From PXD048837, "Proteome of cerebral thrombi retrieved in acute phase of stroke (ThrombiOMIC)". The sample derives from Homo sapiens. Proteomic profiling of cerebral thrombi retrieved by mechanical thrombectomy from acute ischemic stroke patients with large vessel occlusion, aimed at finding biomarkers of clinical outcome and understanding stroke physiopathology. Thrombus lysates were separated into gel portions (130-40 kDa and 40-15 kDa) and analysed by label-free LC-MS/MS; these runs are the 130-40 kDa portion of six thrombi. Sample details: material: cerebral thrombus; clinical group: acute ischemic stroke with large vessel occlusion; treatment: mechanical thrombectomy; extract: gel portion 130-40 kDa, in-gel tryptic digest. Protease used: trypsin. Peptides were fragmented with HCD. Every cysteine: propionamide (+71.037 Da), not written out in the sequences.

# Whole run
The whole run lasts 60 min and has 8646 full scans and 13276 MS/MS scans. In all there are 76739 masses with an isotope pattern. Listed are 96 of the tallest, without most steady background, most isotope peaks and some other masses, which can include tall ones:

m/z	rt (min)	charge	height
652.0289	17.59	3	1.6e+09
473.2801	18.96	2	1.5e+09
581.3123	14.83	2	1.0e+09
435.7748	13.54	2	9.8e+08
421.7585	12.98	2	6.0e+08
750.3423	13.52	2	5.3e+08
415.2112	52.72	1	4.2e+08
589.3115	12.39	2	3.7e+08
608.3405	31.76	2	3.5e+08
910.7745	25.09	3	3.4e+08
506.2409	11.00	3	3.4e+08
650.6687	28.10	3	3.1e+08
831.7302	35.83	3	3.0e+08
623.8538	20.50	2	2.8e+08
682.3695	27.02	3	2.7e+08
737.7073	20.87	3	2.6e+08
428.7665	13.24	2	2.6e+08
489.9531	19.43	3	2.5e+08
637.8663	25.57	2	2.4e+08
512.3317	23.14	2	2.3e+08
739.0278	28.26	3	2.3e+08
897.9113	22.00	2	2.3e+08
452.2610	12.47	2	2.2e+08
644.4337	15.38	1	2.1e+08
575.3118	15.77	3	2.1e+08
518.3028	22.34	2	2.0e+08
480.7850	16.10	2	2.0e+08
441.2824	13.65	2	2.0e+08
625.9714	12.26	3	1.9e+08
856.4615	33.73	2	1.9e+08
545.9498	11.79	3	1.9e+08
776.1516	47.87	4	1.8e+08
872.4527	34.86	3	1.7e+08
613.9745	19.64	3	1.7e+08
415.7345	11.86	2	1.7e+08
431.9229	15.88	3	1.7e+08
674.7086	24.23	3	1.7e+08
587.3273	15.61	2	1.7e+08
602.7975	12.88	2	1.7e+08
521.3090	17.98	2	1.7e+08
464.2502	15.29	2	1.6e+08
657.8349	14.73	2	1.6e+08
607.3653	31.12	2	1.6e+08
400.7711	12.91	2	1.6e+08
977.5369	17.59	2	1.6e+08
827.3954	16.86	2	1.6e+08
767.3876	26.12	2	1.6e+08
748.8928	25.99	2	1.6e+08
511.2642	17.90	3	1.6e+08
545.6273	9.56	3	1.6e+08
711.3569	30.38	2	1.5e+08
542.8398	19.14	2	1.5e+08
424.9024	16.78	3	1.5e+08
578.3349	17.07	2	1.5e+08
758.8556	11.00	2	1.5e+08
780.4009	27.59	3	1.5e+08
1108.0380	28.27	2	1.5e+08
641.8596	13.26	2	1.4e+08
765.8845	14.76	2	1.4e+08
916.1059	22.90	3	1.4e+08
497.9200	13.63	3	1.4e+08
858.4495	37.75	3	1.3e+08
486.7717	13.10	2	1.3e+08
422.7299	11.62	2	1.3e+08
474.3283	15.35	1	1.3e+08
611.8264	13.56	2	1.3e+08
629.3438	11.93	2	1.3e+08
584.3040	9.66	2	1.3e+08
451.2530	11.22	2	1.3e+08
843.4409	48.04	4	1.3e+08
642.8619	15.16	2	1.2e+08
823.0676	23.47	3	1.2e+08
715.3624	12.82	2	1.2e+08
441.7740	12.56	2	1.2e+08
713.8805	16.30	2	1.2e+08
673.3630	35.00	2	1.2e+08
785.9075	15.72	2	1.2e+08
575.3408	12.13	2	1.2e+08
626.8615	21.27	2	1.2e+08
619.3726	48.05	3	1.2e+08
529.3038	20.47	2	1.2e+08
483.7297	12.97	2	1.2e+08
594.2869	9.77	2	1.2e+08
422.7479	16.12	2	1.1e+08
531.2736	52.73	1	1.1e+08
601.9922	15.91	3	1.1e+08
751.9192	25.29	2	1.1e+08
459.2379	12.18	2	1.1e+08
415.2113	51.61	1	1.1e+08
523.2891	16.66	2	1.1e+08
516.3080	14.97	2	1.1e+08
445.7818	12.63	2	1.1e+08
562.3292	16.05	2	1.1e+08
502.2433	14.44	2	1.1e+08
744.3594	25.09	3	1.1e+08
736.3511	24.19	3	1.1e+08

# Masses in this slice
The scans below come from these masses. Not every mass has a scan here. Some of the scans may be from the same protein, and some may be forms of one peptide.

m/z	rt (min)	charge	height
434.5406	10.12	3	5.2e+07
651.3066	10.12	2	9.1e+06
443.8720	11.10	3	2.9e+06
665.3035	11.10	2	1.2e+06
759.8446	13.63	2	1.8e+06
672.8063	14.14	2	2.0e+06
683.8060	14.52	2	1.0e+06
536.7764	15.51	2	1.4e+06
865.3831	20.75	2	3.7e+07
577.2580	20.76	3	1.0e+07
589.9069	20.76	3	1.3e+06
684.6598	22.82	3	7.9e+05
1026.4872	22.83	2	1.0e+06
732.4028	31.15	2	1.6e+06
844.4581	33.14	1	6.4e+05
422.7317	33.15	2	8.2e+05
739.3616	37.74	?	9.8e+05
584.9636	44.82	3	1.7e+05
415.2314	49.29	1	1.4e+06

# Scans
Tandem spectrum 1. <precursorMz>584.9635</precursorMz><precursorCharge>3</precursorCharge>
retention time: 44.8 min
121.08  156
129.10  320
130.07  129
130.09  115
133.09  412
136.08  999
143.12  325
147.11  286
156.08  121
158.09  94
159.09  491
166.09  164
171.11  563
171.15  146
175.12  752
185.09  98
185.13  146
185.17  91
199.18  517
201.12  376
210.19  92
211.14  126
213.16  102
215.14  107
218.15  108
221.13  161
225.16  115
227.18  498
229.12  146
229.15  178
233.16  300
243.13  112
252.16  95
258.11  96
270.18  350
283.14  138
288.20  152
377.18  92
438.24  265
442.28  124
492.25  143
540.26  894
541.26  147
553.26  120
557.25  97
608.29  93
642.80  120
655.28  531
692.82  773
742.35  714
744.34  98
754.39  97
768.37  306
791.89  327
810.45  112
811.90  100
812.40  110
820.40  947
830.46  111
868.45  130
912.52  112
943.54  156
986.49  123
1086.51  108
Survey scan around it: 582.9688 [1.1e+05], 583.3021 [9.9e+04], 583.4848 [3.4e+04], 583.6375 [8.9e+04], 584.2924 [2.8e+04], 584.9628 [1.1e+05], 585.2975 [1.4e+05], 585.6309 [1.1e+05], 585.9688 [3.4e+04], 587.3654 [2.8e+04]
Putative peptide: none found

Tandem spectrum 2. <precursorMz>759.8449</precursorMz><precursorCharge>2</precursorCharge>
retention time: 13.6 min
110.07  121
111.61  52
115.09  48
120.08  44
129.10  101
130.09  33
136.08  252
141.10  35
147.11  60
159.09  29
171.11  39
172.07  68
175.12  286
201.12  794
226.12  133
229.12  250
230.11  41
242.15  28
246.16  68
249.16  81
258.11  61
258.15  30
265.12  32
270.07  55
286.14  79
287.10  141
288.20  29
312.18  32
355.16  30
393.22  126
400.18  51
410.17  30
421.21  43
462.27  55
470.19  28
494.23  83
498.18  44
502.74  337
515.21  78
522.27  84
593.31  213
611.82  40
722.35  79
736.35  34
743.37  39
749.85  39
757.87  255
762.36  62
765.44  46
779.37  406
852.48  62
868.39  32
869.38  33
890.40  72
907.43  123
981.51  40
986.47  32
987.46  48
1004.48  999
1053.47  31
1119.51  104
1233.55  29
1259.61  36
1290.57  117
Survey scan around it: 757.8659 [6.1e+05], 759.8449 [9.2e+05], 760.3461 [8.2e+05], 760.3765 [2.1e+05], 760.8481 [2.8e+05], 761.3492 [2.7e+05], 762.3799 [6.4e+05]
Putative peptide: DIGNDPQGEAEFAR
Match confidence: 0.99
Source protein: Alpha-actinin-1 (ACTN1, P12814)
Peaks accounted for:
110.07  121 [unknown]
111.61  52 [unknown]
115.09  48 [unknown]
120.08  44 [immonium F]
129.10  101 [unknown]
130.09  33 [unknown]
136.08  252 [unknown]
141.10  35 [unknown]
147.11  60 [unknown]
159.09  29 [unknown]
171.11  39 [internal-IG]
172.07  68 [internal-GN]
175.12  286 [y1]
201.12  794 [a2]
226.12  133 [internal-PQ]
229.12  250 [b2]
230.11  41 [unknown]
242.15  28 [unknown]
246.16  68 [y2]
249.16  81 [unknown]
258.11  61 [internal-GEA]
258.15  30 [a3]
265.12  32 [unknown]
270.07  55 [unknown]
286.14  79 [b3]
287.10  141 [internal-GND]
288.20  29 [unknown]
312.18  32 [unknown]
355.16  30 [unknown]
393.22  126 [y3]
400.18  51 [b4]
410.17  30 [unknown]
421.21  43 [unknown]
462.27  55 [unknown]
470.19  28 [unknown]
494.23  83 [y9-NH3++]
498.18  44 [b5-NH3]
502.74  337 [y9++]
515.21  78 [b5]
522.27  84 [y4]
593.31  213 [y5]
611.82  40 [unknown]
722.35  79 [y6]
736.35  34 [unknown]
743.37  39 [unknown]
749.85  39 [unknown]
757.87  255 [unknown]
762.36  62 [unknown]
765.44  46 [unknown]
779.37  406 [y7]
852.48  62 [unknown]
868.39  32 [unknown]
869.38  33 [unknown]
890.40  72 [y8-NH3]
907.43  123 [y8]
981.51  40 [unknown]
986.47  32 [y9-H2O]
987.46  48 [y9-NH3]
1004.48  999 [y9]
1053.47  31 [unknown]
1119.51  104 [y10]
1233.55  29 [y11]
1259.61  36 [unknown]
1290.57  117 [y12]

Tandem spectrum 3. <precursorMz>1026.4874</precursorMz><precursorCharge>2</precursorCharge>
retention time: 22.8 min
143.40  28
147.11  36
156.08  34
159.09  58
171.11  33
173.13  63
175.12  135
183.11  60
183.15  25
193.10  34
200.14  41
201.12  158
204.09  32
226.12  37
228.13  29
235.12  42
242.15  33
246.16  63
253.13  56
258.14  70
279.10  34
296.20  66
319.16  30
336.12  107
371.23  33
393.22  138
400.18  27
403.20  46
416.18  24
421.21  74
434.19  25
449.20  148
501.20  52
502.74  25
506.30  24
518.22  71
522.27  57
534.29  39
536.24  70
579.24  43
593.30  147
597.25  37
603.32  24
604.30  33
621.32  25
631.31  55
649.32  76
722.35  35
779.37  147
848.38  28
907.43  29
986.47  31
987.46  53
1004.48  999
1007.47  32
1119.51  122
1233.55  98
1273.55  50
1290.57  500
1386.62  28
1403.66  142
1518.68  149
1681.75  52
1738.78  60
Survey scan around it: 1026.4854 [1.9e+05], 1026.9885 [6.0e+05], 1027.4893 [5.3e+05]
Compared with scan 2, this peptide measures about 533.28 Da heavier. Shared peaks include scan 2's y6, y7, y8, y9, y9++, y10, y11 and y12.
Putative peptide: ISLGYDIGNDPQGEAEFAR
Match confidence: 0.99
Source protein: Alpha-actinin-1 (ACTN1, P12814)
Peaks accounted for:
143.40  28 [unknown]
147.11  36 [unknown]
156.08  34 [unknown]
159.09  58 [unknown]
171.11  33 [internal-LG]
173.13  63 [a2]
175.12  135 [y1]
183.11  60 [b2-H2O]
183.15  25 [unknown]
193.10  34 [unknown]
200.14  41 [unknown]
201.12  158 [b2]
204.09  32 [unknown]
226.12  37 [internal-PQ]
228.13  29 [unknown]
235.12  42 [unknown]
242.15  33 [unknown]
246.16  63 [y2]
253.13  56 [unknown]
258.14  70 [internal-SLG]
279.10  34 [internal-YD]
296.20  66 [b3-H2O]
319.16  30 [unknown]
336.12  107 [internal-GYD]
371.23  33 [b4]
393.22  138 [y3]
400.18  27 [internal-DIGN]
403.20  46 [unknown]
416.18  24 [unknown]
421.21  74 [internal-SLGY]
434.19  25 [unknown]
449.20  148 [internal-LGYD]
501.20  52 [unknown]
502.74  25 [y9++]
506.30  24 [a5]
518.22  71 [unknown]
522.27  57 [y4]
534.29  39 [b5]
536.24  70 [unknown]
579.24  43 [unknown]
593.30  147 [y5]
597.25  37 [unknown]
603.32  24 [unknown]
604.30  33 [unknown]
621.32  25 [a6]
631.31  55 [b6-H2O]
649.32  76 [b6]
722.35  35 [y6]
779.37  147 [y7]
848.38  28 [unknown]
907.43  29 [y8]
986.47  31 [y9-H2O]
987.46  53 [unknown]
1004.48  999 [y9]
1007.47  32 [unknown]
1119.51  122 [y10]
1233.55  98 [y11]
1273.55  50 [y12-NH3]
1290.57  500 [y12]
1386.62  28 [y13-NH3]
1403.66  142 [y13]
1518.68  149 [y14]
1681.75  52 [y15]
1738.78  60 [y16]

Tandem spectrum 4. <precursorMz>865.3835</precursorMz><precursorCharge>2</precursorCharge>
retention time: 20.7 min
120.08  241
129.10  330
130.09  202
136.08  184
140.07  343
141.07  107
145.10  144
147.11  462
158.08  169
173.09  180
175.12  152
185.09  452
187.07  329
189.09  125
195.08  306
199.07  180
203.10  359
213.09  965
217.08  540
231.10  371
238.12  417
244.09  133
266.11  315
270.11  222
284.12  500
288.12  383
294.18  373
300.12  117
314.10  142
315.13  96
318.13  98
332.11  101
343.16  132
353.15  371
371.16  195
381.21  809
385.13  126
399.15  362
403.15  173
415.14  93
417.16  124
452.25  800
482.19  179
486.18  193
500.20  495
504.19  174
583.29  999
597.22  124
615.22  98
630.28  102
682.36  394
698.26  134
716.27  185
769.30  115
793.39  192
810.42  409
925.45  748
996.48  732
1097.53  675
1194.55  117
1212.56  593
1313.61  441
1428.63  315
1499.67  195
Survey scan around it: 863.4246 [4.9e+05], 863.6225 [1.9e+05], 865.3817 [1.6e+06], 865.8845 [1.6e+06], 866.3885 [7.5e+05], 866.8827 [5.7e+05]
Putative peptide: ETADTDTADQVMASFK
Match confidence: 0.99
Source protein: Alpha-actinin-1 (ACTN1, P12814)
Peaks accounted for:
120.08  241 [immonium F]
129.10  330 [y1-H2O]
130.09  202 [y1-NH3]
136.08  184 [unknown]
140.07  343 [unknown]
141.07  107 [unknown]
145.10  144 [internal-TA-CO]
147.11  462 [y1]
158.08  169 [unknown]
173.09  180 [internal-TA]
175.12  152 [unknown]
185.09  452 [unknown]
187.07  329 [internal-AD]
189.09  125 [internal-DT-CO]
195.08  306 [unknown]
199.07  180 [internal-DT-H2O]
203.10  359 [a2]
213.09  965 [b2-H2O]
217.08  540 [internal-DT]
231.10  371 [b2]
238.12  417 [unknown]
244.09  133 [internal-DQ]
266.11  315 [unknown]
270.11  222 [internal-TAD-H2O]
284.12  500 [b3-H2O]
288.12  383 [internal-TAD]
294.18  373 [y2]
300.12  117 [internal-TDT-H2O]
314.10  142 [internal-DTD-H2O]
315.13  96 [internal-ADQ]
318.13  98 [internal-TDT]
332.11  101 [internal-DTD]
343.16  132 [internal-DQV]
353.15  371 [unknown]
371.16  195 [unknown]
381.21  809 [y3]
385.13  126 [unknown]
399.15  362 [b4-H2O]
403.15  173 [internal-ADTD]
415.14  93 [unknown]
417.16  124 [b4]
452.25  800 [y4]
482.19  179 [unknown]
486.18  193 [unknown]
500.20  495 [b5-H2O]
504.19  174 [unknown]
583.29  999 [y5]
597.22  124 [unknown]
615.22  98 [b6-H2O]
630.28  102 [unknown]
682.36  394 [y6]
698.26  134 [unknown]
716.27  185 [b7-H2O]
769.30  115 [unknown]
793.39  192 [y7-NH3]
810.42  409 [y7]
925.45  748 [y8]
996.48  732 [y9]
1097.53  675 [y10]
1194.55  117 [y11-H2O]
1212.56  593 [y11]
1313.61  441 [y12]
1428.63  315 [y13]
1499.67  195 [y14]

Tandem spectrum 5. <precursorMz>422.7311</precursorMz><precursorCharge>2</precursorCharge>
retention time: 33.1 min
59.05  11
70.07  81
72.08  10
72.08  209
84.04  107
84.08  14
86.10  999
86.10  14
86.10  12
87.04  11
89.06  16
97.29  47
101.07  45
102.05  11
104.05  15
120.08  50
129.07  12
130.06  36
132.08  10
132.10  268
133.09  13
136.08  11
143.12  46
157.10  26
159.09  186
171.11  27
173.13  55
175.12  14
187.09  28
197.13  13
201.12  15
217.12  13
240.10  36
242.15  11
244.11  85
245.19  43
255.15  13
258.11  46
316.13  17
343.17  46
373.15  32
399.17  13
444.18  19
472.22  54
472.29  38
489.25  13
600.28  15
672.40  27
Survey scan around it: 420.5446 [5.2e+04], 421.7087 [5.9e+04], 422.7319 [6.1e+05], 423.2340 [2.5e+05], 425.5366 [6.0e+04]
Putative peptide: VGWEQLL
Match confidence: 0.95
Source protein: Alpha-actinin-1 (ACTN1, P12814) (or a close relative)
Peaks accounted for:
59.05  11 [unknown]
70.07  81 [unknown]
72.08  10 [unknown]
72.08  209 [immonium V]
84.04  107 [immonium E-H2O]
84.08  14 [unknown]
86.10  999 [immonium L/I]
86.10  14 [unknown]
86.10  12 [unknown]
87.04  11 [unknown]
89.06  16 [unknown]
97.29  47 [unknown]
101.07  45 [immonium Q]
102.05  11 [immonium E]
104.05  15 [unknown]
120.08  50 [unknown]
129.07  12 [unknown]
130.06  36 [unknown]
132.08  10 [unknown]
132.10  268 [y1]
133.09  13 [unknown]
136.08  11 [unknown]
143.12  46 [unknown]
157.10  26 [b2]
159.09  186 [immonium W]
171.11  27 [unknown]
173.13  55 [unknown]
175.12  14 [unknown]
187.09  28 [unknown]
197.13  13 [unknown]
201.12  15 [unknown]
217.12  13 [unknown]
240.10  36 [internal-EQ-H2O]
242.15  11 [internal-QL]
244.11  85 [internal-GW]
245.19  43 [y2]
255.15  13 [unknown]
258.11  46 [internal-EQ]
316.13  17 [internal-WE]
343.17  46 [b3]
373.15  32 [internal-GWE]
399.17  13 [unknown]
444.18  19 [unknown]
472.22  54 [b4]
472.29  38 [unknown]
489.25  13 [unknown]
600.28  15 [b5]
672.40  27 [unknown]

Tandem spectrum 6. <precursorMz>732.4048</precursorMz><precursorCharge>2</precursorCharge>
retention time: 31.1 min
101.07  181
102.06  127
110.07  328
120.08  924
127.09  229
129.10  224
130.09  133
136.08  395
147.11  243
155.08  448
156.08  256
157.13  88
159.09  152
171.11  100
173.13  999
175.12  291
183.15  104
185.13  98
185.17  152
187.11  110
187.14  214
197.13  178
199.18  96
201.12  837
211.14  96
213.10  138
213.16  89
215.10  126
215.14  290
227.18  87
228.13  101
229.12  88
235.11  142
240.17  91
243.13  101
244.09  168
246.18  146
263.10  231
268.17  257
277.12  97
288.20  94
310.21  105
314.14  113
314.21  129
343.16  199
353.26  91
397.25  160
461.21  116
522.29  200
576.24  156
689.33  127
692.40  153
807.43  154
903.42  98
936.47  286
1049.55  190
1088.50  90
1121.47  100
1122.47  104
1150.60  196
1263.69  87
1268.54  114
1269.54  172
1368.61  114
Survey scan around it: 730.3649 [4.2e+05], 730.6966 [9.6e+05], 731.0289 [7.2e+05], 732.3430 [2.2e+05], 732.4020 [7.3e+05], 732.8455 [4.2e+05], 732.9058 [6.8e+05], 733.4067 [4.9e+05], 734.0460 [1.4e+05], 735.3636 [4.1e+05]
Putative peptide: SILTIEDGIFEVK
Match confidence: 0.99
Source protein: Heat shock cognate 71 kDa protein (HSPA8, P11142) (or a close relative)
Peaks accounted for:
101.07  181 [unknown]
102.06  127 [immonium E]
110.07  328 [unknown]
120.08  924 [immonium F]
127.09  229 [unknown]
129.10  224 [y1-H2O]
130.09  133 [y1-NH3]
136.08  395 [unknown]
147.11  243 [y1]
155.08  448 [unknown]
156.08  256 [unknown]
157.13  88 [unknown]
159.09  152 [unknown]
171.11  100 [unknown]
173.13  999 [a2]
175.12  291 [unknown]
183.15  104 [unknown]
185.13  98 [unknown]
185.17  152 [unknown]
187.11  110 [unknown]
187.14  214 [unknown]
197.13  178 [unknown]
199.18  96 [unknown]
201.12  837 [b2]
211.14  96 [unknown]
213.10  138 [unknown]
213.16  89 [unknown]
215.10  126 [unknown]
215.14  290 [unknown]
227.18  87 [unknown]
228.13  101 [unknown]
229.12  88 [unknown]
235.11  142 [unknown]
240.17  91 [unknown]
243.13  101 [unknown]
244.09  168 [unknown]
246.18  146 [y2]
263.10  231 [unknown]
268.17  257 [unknown]
277.12  97 [unknown]
288.20  94 [unknown]
310.21  105 [unknown]
314.14  113 [unknown]
314.21  129 [b3]
343.16  199 [unknown]
353.26  91 [unknown]
397.25  160 [b4-H2O]
461.21  116 [unknown]
522.29  200 [y4]
576.24  156 [unknown]
689.33  127 [unknown]
692.40  153 [y6]
807.43  154 [y7]
903.42  98 [unknown]
936.47  286 [y8]
1049.55  190 [y9]
1088.50  90 [unknown]
1121.47  100 [unknown]
1122.47  104 [unknown]
1150.60  196 [y10]
1263.69  87 [y11]
1268.54  114 [unknown]
1269.54  172 [unknown]
1368.61  114 [unknown]

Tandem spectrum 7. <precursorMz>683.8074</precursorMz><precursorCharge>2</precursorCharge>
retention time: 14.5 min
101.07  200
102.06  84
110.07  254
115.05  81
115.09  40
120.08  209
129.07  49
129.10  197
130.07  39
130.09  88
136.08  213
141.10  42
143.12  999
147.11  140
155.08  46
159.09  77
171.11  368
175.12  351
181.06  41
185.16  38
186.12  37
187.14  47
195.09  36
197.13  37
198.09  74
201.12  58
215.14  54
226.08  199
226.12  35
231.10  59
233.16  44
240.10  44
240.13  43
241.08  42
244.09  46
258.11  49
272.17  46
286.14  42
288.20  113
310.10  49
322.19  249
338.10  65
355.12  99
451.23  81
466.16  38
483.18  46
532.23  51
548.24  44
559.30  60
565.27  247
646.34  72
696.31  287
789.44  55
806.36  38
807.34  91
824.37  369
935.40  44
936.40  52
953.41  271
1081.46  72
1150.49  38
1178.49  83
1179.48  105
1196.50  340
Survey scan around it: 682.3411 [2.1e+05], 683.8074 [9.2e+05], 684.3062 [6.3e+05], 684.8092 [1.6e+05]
Putative peptide: GIS(fo)QEQMNEFR
Match confidence: 0.90
Source protein: Alpha-actinin-1 (ACTN1, P12814)
Peaks accounted for:
101.07  200 [immonium Q]
102.06  84 [immonium E]
110.07  254 [unknown]
115.05  81 [unknown]
115.09  40 [unknown]
120.08  209 [immonium F]
129.07  49 [unknown]
129.10  197 [unknown]
130.07  39 [unknown]
130.09  88 [unknown]
136.08  213 [unknown]
141.10  42 [unknown]
143.12  999 [a2]
147.11  140 [unknown]
155.08  46 [unknown]
159.09  77 [unknown]
171.11  368 [b2]
175.12  351 [y1]
181.06  41 [unknown]
185.16  38 [unknown]
186.12  37 [unknown]
187.14  47 [unknown]
195.09  36 [unknown]
197.13  37 [unknown]
198.09  74 [unknown]
201.12  58 [unknown]
215.14  54 [unknown]
226.08  199 [internal-S(fo)Q-H2O]
226.12  35 [unknown]
231.10  59 [unknown]
233.16  44 [unknown]
240.10  44 [internal-QE-H2O]
240.13  43 [unknown]
241.08  42 [unknown]
244.09  46 [internal-S(fo)Q]
258.11  49 [internal-QE]
272.17  46 [unknown]
286.14  42 [b3]
288.20  113 [unknown]
310.10  49 [unknown]
322.19  249 [y2]
338.10  65 [unknown]
355.12  99 [unknown]
451.23  81 [y3]
466.16  38 [unknown]
483.18  46 [unknown]
532.23  51 [y8-H2O++]
548.24  44 [y4-NH3]
559.30  60 [unknown]
565.27  247 [y4]
646.34  72 [unknown]
696.31  287 [y5]
789.44  55 [unknown]
806.36  38 [y6-H2O]
807.34  91 [y6-NH3]
824.37  369 [y6]
935.40  44 [y7-H2O]
936.40  52 [y7-NH3]
953.41  271 [y7]
1081.46  72 [y8]
1150.49  38 [unknown]
1178.49  83 [y9-H2O]
1179.48  105 [y9-H2O M+1]
1196.50  340 [y9]

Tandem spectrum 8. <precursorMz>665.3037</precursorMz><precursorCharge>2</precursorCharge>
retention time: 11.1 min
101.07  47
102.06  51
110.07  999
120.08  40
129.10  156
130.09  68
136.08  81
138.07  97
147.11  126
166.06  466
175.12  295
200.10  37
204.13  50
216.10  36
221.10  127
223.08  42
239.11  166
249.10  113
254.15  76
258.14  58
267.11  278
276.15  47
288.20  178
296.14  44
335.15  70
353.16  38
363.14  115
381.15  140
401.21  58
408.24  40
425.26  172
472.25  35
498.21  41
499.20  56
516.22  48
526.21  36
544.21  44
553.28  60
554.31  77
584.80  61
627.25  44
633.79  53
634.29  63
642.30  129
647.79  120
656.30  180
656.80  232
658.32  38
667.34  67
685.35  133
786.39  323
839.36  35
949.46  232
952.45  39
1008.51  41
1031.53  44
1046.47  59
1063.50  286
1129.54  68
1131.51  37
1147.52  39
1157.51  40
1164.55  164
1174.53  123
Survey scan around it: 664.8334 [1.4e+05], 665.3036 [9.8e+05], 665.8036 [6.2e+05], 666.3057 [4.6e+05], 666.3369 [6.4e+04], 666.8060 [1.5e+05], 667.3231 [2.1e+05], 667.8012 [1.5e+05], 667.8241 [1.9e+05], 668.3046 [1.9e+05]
Putative peptide: (fo)-HTNYTMEHIR
Match confidence: 0.90
Source protein: Alpha-actinin-1 (ACTN1, P12814) (or a close relative)
Peaks accounted for:
101.07  47 [unknown]
102.06  51 [immonium E]
110.07  999 [immonium H]
120.08  40 [unknown]
129.10  156 [unknown]
130.09  68 [unknown]
136.08  81 [immonium Y]
138.07  97 [a1]
147.11  126 [unknown]
166.06  466 [b1]
175.12  295 [y1]
200.10  37 [unknown]
204.13  50 [unknown]
216.10  36 [internal-TN]
221.10  127 [unknown]
223.08  42 [unknown]
239.11  166 [a2]
249.10  113 [b2-H2O]
254.15  76 [unknown]
258.14  58 [unknown]
267.11  278 [b2]
276.15  47 [unknown]
288.20  178 [y2]
296.14  44 [unknown]
335.15  70 [unknown]
353.16  38 [a3]
363.14  115 [b3-H2O]
381.15  140 [b3]
401.21  58 [unknown]
408.24  40 [y3-NH3]
425.26  172 [y3]
472.25  35 [unknown]
498.21  41 [unknown]
499.20  56 [internal-TMEH]
516.22  48 [a4]
526.21  36 [b4-H2O]
544.21  44 [b4]
553.28  60 [unknown]
554.31  77 [y4]
584.80  61 [unknown]
627.25  44 [b5-H2O]
633.79  53 [unknown]
634.29  63 [unknown]
642.30  129 [unknown]
647.79  120 [unknown]
656.30  180 [precursor-H2O++]
656.80  232 [precursor-NH3++]
658.32  38 [unknown]
667.34  67 [unknown]
685.35  133 [y5]
786.39  323 [y6]
839.36  35 [unknown]
949.46  232 [y7]
952.45  39 [unknown]
1008.51  41 [unknown]
1031.53  44 [unknown]
1046.47  59 [y8-NH3]
1063.50  286 [y8]
1129.54  68 [unknown]
1131.51  37 [unknown]
1147.52  39 [y9-NH3]
1157.51  40 [unknown]
1164.55  164 [y9]
1174.53  123 [unknown]

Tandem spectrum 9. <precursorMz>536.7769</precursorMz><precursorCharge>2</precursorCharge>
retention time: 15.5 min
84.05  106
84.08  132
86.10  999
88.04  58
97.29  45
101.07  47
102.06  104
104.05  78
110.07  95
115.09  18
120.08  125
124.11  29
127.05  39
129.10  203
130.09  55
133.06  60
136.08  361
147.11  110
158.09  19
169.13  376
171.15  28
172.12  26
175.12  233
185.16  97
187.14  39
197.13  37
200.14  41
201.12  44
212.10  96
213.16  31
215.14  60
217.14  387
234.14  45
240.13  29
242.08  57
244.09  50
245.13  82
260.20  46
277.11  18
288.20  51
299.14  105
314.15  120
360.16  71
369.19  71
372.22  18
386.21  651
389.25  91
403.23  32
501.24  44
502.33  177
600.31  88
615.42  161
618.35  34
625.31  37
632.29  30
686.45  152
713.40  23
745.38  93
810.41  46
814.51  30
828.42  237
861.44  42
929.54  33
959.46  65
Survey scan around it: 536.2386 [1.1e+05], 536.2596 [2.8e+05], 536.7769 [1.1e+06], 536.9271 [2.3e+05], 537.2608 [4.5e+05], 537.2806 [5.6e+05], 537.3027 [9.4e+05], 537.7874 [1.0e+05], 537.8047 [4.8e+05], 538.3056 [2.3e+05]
Putative peptide: IMS(fo)IVDPNR
Match confidence: 0.90
Source protein: Alpha-actinin-1 (ACTN1, P12814)
Peaks accounted for:
84.05  106 [unknown]
84.08  132 [unknown]
86.10  999 [immonium L/I]
88.04  58 [immonium D]
97.29  45 [unknown]
101.07  47 [unknown]
102.06  104 [unknown]
104.05  78 [immonium M]
110.07  95 [unknown]
115.09  18 [unknown]
120.08  125 [unknown]
124.11  29 [unknown]
127.05  39 [unknown]
129.10  203 [unknown]
130.09  55 [unknown]
133.06  60 [unknown]
136.08  361 [unknown]
147.11  110 [unknown]
158.09  19 [y1-NH3]
169.13  376 [unknown]
171.15  28 [unknown]
172.12  26 [unknown]
175.12  233 [y1]
185.16  97 [internal-IV-CO]
187.14  39 [unknown]
197.13  37 [unknown]
200.14  41 [unknown]
201.12  44 [unknown]
212.10  96 [internal-PN]
213.16  31 [internal-IV]
215.14  60 [unknown]
217.14  387 [a2]
234.14  45 [unknown]
240.13  29 [unknown]
242.08  57 [unknown]
244.09  50 [unknown]
245.13  82 [b2]
260.20  46 [unknown]
277.11  18 [unknown]
288.20  51 [unknown]
299.14  105 [unknown]
314.15  120 [unknown]
360.16  71 [b3]
369.19  71 [y3-NH3]
372.22  18 [unknown]
386.21  651 [y3]
389.25  91 [unknown]
403.23  32 [unknown]
501.24  44 [y4]
502.33  177 [unknown]
600.31  88 [y5]
615.42  161 [unknown]
618.35  34 [unknown]
625.31  37 [unknown]
632.29  30 [unknown]
686.45  152 [unknown]
713.40  23 [unknown]
745.38  93 [unknown]
810.41  46 [y7-H2O]
814.51  30 [unknown]
828.42  237 [y7]
861.44  42 [unknown]
929.54  33 [unknown]
959.46  65 [y8]

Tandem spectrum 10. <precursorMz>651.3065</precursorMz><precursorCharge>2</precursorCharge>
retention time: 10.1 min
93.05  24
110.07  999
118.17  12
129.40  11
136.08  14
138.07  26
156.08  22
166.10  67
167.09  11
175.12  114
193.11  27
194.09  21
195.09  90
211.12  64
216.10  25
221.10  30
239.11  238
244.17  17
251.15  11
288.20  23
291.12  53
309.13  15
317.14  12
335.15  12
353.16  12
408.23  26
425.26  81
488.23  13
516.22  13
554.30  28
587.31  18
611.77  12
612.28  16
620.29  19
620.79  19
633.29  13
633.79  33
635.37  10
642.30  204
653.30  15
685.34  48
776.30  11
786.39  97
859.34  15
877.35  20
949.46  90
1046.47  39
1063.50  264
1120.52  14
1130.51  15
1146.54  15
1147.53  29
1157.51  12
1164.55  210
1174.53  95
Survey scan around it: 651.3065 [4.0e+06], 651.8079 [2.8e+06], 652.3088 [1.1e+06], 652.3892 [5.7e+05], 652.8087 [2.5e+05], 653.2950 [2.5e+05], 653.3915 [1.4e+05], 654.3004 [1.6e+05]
Compared with scan 8, this peptide measures about 27.99 Da lighter. Recurring here: scan 8's y2, y3, y4, y5, y6, y7, y8 and y9. Shifted by that mass: that scan's b2 to 239.11, b3 to 353.16, b4 to 516.22.
Putative peptide: HTNYTMEHIR
Match confidence: 0.99
Source protein: Alpha-actinin-1 (ACTN1, P12814) (or a close relative)
Peaks accounted for:
93.05  24 [unknown]
110.07  999 [immonium H]
118.17  12 [unknown]
129.40  11 [unknown]
136.08  14 [immonium Y]
138.07  26 [unknown]
156.08  22 [unknown]
166.10  67 [unknown]
167.09  11 [unknown]
175.12  114 [y1]
193.11  27 [unknown]
194.09  21 [unknown]
195.09  90 [unknown]
211.12  64 [a2]
216.10  25 [internal-TN]
221.10  30 [b2-H2O]
239.11  238 [b2]
244.17  17 [unknown]
251.15  11 [internal-HI]
288.20  23 [y2]
291.12  53 [unknown]
309.13  15 [unknown]
317.14  12 [unknown]
335.15  12 [b3-H2O]
353.16  12 [b3]
408.23  26 [y3-NH3]
425.26  81 [y3]
488.23  13 [a4]
516.22  13 [b4]
554.30  28 [y4]
587.31  18 [unknown]
611.77  12 [unknown]
612.28  16 [unknown]
620.29  19 [unknown]
620.79  19 [unknown]
633.29  13 [unknown]
633.79  33 [unknown]
635.37  10 [unknown]
642.30  204 [precursor-H2O++]
653.30  15 [unknown]
685.34  48 [y5]
776.30  11 [unknown]
786.39  97 [y6]
859.34  15 [b7-H2O]
877.35  20 [b7]
949.46  90 [y7]
1046.47  39 [y8-NH3]
1063.50  264 [y8]
1120.52  14 [unknown]
1130.51  15 [unknown]
1146.54  15 [y9-H2O]
1147.53  29 [y9-NH3]
1157.51  12 [unknown]
1164.55  210 [y9]
1174.53  95 [unknown]

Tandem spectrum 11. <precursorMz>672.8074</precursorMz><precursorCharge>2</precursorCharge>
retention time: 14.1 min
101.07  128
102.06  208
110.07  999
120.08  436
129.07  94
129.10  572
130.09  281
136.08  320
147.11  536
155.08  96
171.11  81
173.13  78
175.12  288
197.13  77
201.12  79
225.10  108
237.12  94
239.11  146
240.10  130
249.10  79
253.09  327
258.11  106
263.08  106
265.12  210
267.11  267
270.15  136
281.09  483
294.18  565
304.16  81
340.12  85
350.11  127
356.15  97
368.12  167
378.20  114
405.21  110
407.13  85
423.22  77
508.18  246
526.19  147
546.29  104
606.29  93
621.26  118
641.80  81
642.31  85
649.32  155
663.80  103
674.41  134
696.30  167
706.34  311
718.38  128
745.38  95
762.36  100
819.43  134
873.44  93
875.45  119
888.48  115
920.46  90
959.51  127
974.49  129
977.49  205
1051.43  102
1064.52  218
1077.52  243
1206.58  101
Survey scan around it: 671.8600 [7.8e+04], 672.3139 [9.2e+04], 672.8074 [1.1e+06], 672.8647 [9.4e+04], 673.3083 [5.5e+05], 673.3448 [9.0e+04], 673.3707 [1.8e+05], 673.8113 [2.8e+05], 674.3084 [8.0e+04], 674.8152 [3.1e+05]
Putative peptide: (fo)-DHSGTLGPEEFK
Match confidence: 0.90
Source protein: Alpha-actinin-1 (ACTN1, P12814)
Peaks accounted for:
101.07  128 [unknown]
102.06  208 [immonium E]
110.07  999 [immonium H]
120.08  436 [immonium F]
129.07  94 [unknown]
129.10  572 [y1-H2O]
130.09  281 [y1-NH3]
136.08  320 [unknown]
147.11  536 [y1]
155.08  96 [internal-GP]
171.11  81 [internal-LG]
173.13  78 [unknown]
175.12  288 [unknown]
197.13  77 [unknown]
201.12  79 [unknown]
225.10  108 [internal-HS]
237.12  94 [unknown]
239.11  146 [unknown]
240.10  130 [unknown]
249.10  79 [unknown]
253.09  327 [a2]
258.11  106 [unknown]
263.08  106 [b2-H2O]
265.12  210 [unknown]
267.11  267 [unknown]
270.15  136 [unknown]
281.09  483 [b2]
294.18  565 [y2]
304.16  81 [unknown]
340.12  85 [a3]
350.11  127 [b3-H2O]
356.15  97 [internal-PEE]
368.12  167 [b3]
378.20  114 [unknown]
405.21  110 [y3-H2O]
407.13  85 [b4-H2O]
423.22  77 [y3]
508.18  246 [b5-H2O]
526.19  147 [b5]
546.29  104 [unknown]
606.29  93 [unknown]
621.26  118 [b6-H2O]
641.80  81 [unknown]
642.31  85 [unknown]
649.32  155 [y5]
663.80  103 [precursor-H2O++]
674.41  134 [unknown]
696.30  167 [b7]
706.34  311 [y6]
718.38  128 [unknown]
745.38  95 [unknown]
762.36  100 [unknown]
819.43  134 [y7]
873.44  93 [unknown]
875.45  119 [unknown]
888.48  115 [unknown]
920.46  90 [y8]
959.51  127 [unknown]
974.49  129 [unknown]
977.49  205 [y9]
1051.43  102 [b10]
1064.52  218 [y10]
1077.52  243 [unknown]
1206.58  101 [unknown]

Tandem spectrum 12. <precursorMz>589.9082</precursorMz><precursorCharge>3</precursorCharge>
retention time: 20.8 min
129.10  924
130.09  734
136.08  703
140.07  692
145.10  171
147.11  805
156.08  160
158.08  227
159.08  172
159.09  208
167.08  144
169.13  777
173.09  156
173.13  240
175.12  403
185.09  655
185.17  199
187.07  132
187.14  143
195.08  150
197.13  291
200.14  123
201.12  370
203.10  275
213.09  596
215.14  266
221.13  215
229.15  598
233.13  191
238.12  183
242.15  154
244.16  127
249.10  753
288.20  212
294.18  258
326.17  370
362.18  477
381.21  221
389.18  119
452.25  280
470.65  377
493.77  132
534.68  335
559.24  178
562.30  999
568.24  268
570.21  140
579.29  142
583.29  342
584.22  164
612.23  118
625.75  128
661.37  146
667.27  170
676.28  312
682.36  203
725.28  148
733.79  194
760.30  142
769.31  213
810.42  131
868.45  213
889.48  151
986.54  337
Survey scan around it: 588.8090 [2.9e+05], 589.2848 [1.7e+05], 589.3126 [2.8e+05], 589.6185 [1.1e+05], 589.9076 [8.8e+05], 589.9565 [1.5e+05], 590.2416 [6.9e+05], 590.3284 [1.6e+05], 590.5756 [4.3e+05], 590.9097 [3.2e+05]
Relative to scan 4, this peptide measures about 37.95 Da heavier. Recurring here: scan 4's y1, y2, y3, y4, y5, y6 and y7.
Putative peptide: ETADTDTADQVMASFK with a potassium ion in place of a proton (+37.956 Da); the site is not settled
Match confidence: 0.90
Source protein: Alpha-actinin-1 (ACTN1, P12814)
Peaks accounted for:
129.10  924 [y1-H2O]
130.09  734 [y1-NH3]
136.08  703 [unknown]
140.07  692 [unknown]
145.10  171 [unknown]
147.11  805 [y1]
156.08  160 [unknown]
158.08  227 [unknown]
159.08  172 [unknown]
159.09  208 [unknown]
167.08  144 [unknown]
169.13  777 [unknown]
173.09  156 [unknown]
173.13  240 [unknown]
175.12  403 [unknown]
185.09  655 [unknown]
185.17  199 [unknown]
187.07  132 [unknown]
187.14  143 [unknown]
195.08  150 [unknown]
197.13  291 [unknown]
200.14  123 [unknown]
201.12  370 [unknown]
203.10  275 [a2]
213.09  596 [b2-H2O]
215.14  266 [unknown]
221.13  215 [unknown]
229.15  598 [unknown]
233.13  191 [unknown]
238.12  183 [unknown]
242.15  154 [unknown]
244.16  127 [unknown]
249.10  753 [unknown]
288.20  212 [unknown]
294.18  258 [y2]
326.17  370 [unknown]
362.18  477 [unknown]
381.21  221 [y3]
389.18  119 [internal-VMAS]
452.25  280 [y4]
470.65  377 [unknown]
493.77  132 [unknown]
534.68  335 [unknown]
559.24  178 [y10-H2O++]
562.30  999 [unknown]
568.24  268 [y10++]
570.21  140 [unknown]
579.29  142 [unknown]
583.29  342 [y5]
584.22  164 [unknown]
612.23  118 [unknown]
625.75  128 [y11++]
661.37  146 [unknown]
667.27  170 [y12-H2O++]
676.28  312 [y12++]
682.36  203 [y6]
725.28  148 [y13-NH3++]
733.79  194 [y13++]
760.30  142 [y14-H2O++]
769.31  213 [y14++]
810.42  131 [y7]
868.45  213 [unknown]
889.48  151 [unknown]
986.54  337 [unknown]

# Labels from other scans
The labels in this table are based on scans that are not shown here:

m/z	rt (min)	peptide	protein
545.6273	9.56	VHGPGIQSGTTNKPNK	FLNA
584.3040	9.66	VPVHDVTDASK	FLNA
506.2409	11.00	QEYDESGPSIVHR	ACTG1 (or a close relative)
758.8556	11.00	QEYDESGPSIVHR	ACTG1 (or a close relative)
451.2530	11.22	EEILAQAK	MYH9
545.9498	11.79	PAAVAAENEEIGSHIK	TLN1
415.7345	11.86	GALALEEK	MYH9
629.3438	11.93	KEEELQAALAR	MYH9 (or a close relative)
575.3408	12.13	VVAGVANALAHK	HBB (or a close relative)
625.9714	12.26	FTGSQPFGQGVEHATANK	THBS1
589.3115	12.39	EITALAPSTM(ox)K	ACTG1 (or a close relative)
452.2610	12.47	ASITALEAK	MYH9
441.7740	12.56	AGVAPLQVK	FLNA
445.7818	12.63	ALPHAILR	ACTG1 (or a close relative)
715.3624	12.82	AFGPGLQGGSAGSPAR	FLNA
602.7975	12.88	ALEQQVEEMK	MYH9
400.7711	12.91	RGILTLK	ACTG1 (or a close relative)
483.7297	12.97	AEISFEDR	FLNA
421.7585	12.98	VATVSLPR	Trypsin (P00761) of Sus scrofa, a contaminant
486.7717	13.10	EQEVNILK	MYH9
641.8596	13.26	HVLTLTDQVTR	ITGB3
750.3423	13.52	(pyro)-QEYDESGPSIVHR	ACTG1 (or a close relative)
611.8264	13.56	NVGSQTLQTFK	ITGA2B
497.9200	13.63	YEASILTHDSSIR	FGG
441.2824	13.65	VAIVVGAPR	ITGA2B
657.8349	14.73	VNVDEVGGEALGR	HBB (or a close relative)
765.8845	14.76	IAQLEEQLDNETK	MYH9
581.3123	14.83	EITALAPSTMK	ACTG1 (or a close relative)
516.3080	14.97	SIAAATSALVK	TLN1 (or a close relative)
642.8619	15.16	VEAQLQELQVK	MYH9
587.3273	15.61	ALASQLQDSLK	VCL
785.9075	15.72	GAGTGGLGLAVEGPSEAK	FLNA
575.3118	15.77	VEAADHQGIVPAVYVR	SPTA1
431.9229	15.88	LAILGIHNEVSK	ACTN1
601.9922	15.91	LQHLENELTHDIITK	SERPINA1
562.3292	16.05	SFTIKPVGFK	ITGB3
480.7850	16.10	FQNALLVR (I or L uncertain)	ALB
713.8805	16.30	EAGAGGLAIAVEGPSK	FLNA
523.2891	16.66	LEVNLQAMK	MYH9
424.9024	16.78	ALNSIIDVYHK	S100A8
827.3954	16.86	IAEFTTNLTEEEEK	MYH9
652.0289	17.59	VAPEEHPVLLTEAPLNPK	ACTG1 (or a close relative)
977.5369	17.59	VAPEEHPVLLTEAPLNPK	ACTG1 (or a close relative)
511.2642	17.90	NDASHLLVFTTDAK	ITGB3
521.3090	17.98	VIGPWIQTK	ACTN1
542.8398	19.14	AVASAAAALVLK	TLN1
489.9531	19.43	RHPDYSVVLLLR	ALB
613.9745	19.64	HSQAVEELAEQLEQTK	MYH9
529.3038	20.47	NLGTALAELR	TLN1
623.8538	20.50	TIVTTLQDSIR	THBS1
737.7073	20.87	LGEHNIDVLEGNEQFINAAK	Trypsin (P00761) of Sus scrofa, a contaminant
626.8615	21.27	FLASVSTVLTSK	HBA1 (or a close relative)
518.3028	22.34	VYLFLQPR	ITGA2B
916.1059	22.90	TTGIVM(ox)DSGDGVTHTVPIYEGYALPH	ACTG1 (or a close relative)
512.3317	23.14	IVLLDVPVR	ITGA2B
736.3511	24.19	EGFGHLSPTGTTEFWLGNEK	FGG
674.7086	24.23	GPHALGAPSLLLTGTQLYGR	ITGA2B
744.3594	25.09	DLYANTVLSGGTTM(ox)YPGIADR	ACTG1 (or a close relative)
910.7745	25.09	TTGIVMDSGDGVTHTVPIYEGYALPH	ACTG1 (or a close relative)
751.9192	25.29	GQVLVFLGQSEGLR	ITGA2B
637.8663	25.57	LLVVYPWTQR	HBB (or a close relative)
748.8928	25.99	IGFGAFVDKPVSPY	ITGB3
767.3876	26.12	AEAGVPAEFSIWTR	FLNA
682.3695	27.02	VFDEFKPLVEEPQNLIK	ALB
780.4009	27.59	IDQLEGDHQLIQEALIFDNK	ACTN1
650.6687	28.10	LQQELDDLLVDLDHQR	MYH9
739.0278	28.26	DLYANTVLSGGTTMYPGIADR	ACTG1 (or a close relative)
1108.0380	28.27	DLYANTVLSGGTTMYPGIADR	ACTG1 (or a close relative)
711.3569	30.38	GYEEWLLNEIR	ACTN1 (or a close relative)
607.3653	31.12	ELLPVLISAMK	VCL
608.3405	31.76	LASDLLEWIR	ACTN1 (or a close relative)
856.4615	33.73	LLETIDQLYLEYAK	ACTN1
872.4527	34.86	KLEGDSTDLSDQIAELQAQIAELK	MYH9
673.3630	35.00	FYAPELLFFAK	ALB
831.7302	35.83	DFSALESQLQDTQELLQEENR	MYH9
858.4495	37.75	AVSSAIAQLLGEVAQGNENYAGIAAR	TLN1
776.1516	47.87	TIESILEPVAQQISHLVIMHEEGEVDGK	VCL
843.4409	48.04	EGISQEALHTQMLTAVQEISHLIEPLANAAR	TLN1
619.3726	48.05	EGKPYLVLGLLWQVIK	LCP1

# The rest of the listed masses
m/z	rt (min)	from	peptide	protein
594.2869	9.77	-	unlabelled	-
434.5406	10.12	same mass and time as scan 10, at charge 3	HTNYTMEHIR	ACTN1 (or a close relative)
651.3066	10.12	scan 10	HTNYTMEHIR	ACTN1 (or a close relative)
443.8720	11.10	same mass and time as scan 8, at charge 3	(fo)-HTNYTMEHIR	ACTN1 (or a close relative)
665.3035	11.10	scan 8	(fo)-HTNYTMEHIR	ACTN1 (or a close relative)
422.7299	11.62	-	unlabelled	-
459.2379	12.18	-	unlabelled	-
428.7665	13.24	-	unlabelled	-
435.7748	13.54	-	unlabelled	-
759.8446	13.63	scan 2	DIGNDPQGEAEFAR	ACTN1
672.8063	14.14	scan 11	(fo)-DHSGTLGPEEFK	ACTN1
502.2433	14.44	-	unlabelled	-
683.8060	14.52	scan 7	GIS(fo)QEQMNEFR	ACTN1
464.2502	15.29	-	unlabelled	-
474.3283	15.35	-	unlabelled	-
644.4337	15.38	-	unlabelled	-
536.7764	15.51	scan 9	IMS(fo)IVDPNR	ACTN1
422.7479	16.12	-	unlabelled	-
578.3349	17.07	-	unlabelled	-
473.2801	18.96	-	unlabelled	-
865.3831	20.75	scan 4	ETADTDTADQVMASFK	ACTN1
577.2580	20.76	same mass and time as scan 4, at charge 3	ETADTDTADQVMASFK	ACTN1
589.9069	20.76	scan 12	ETADTDTADQVMASFK and a potassium ion in place of a proton (+37.956 Da), position not fixed by the fragments	ACTN1
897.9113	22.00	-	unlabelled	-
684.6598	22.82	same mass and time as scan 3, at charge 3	ISLGYDIGNDPQGEAEFAR	ACTN1
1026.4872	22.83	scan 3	ISLGYDIGNDPQGEAEFAR	ACTN1
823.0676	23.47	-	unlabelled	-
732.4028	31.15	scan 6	SILTIEDGIFEVK	HSPA8 (or a close relative)
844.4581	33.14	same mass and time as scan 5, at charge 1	VGWEQLL	ACTN1 (or a close relative)
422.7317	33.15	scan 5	VGWEQLL	ACTN1 (or a close relative)
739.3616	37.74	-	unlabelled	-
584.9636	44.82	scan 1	unlabelled	-
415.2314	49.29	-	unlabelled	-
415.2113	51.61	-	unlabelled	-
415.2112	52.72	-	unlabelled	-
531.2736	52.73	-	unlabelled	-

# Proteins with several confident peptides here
- Scans 2, 3, 4, 5, 7, 8, 9, 10, 11 and 12: 8 peptides of Alpha-actinin-1 (ACTN1, P12814). These scans cover residues 705-721, 742-752, 761-772, 776-803 and 819-834 of its 892 residues. 2 of the peptides could also come from a close relative.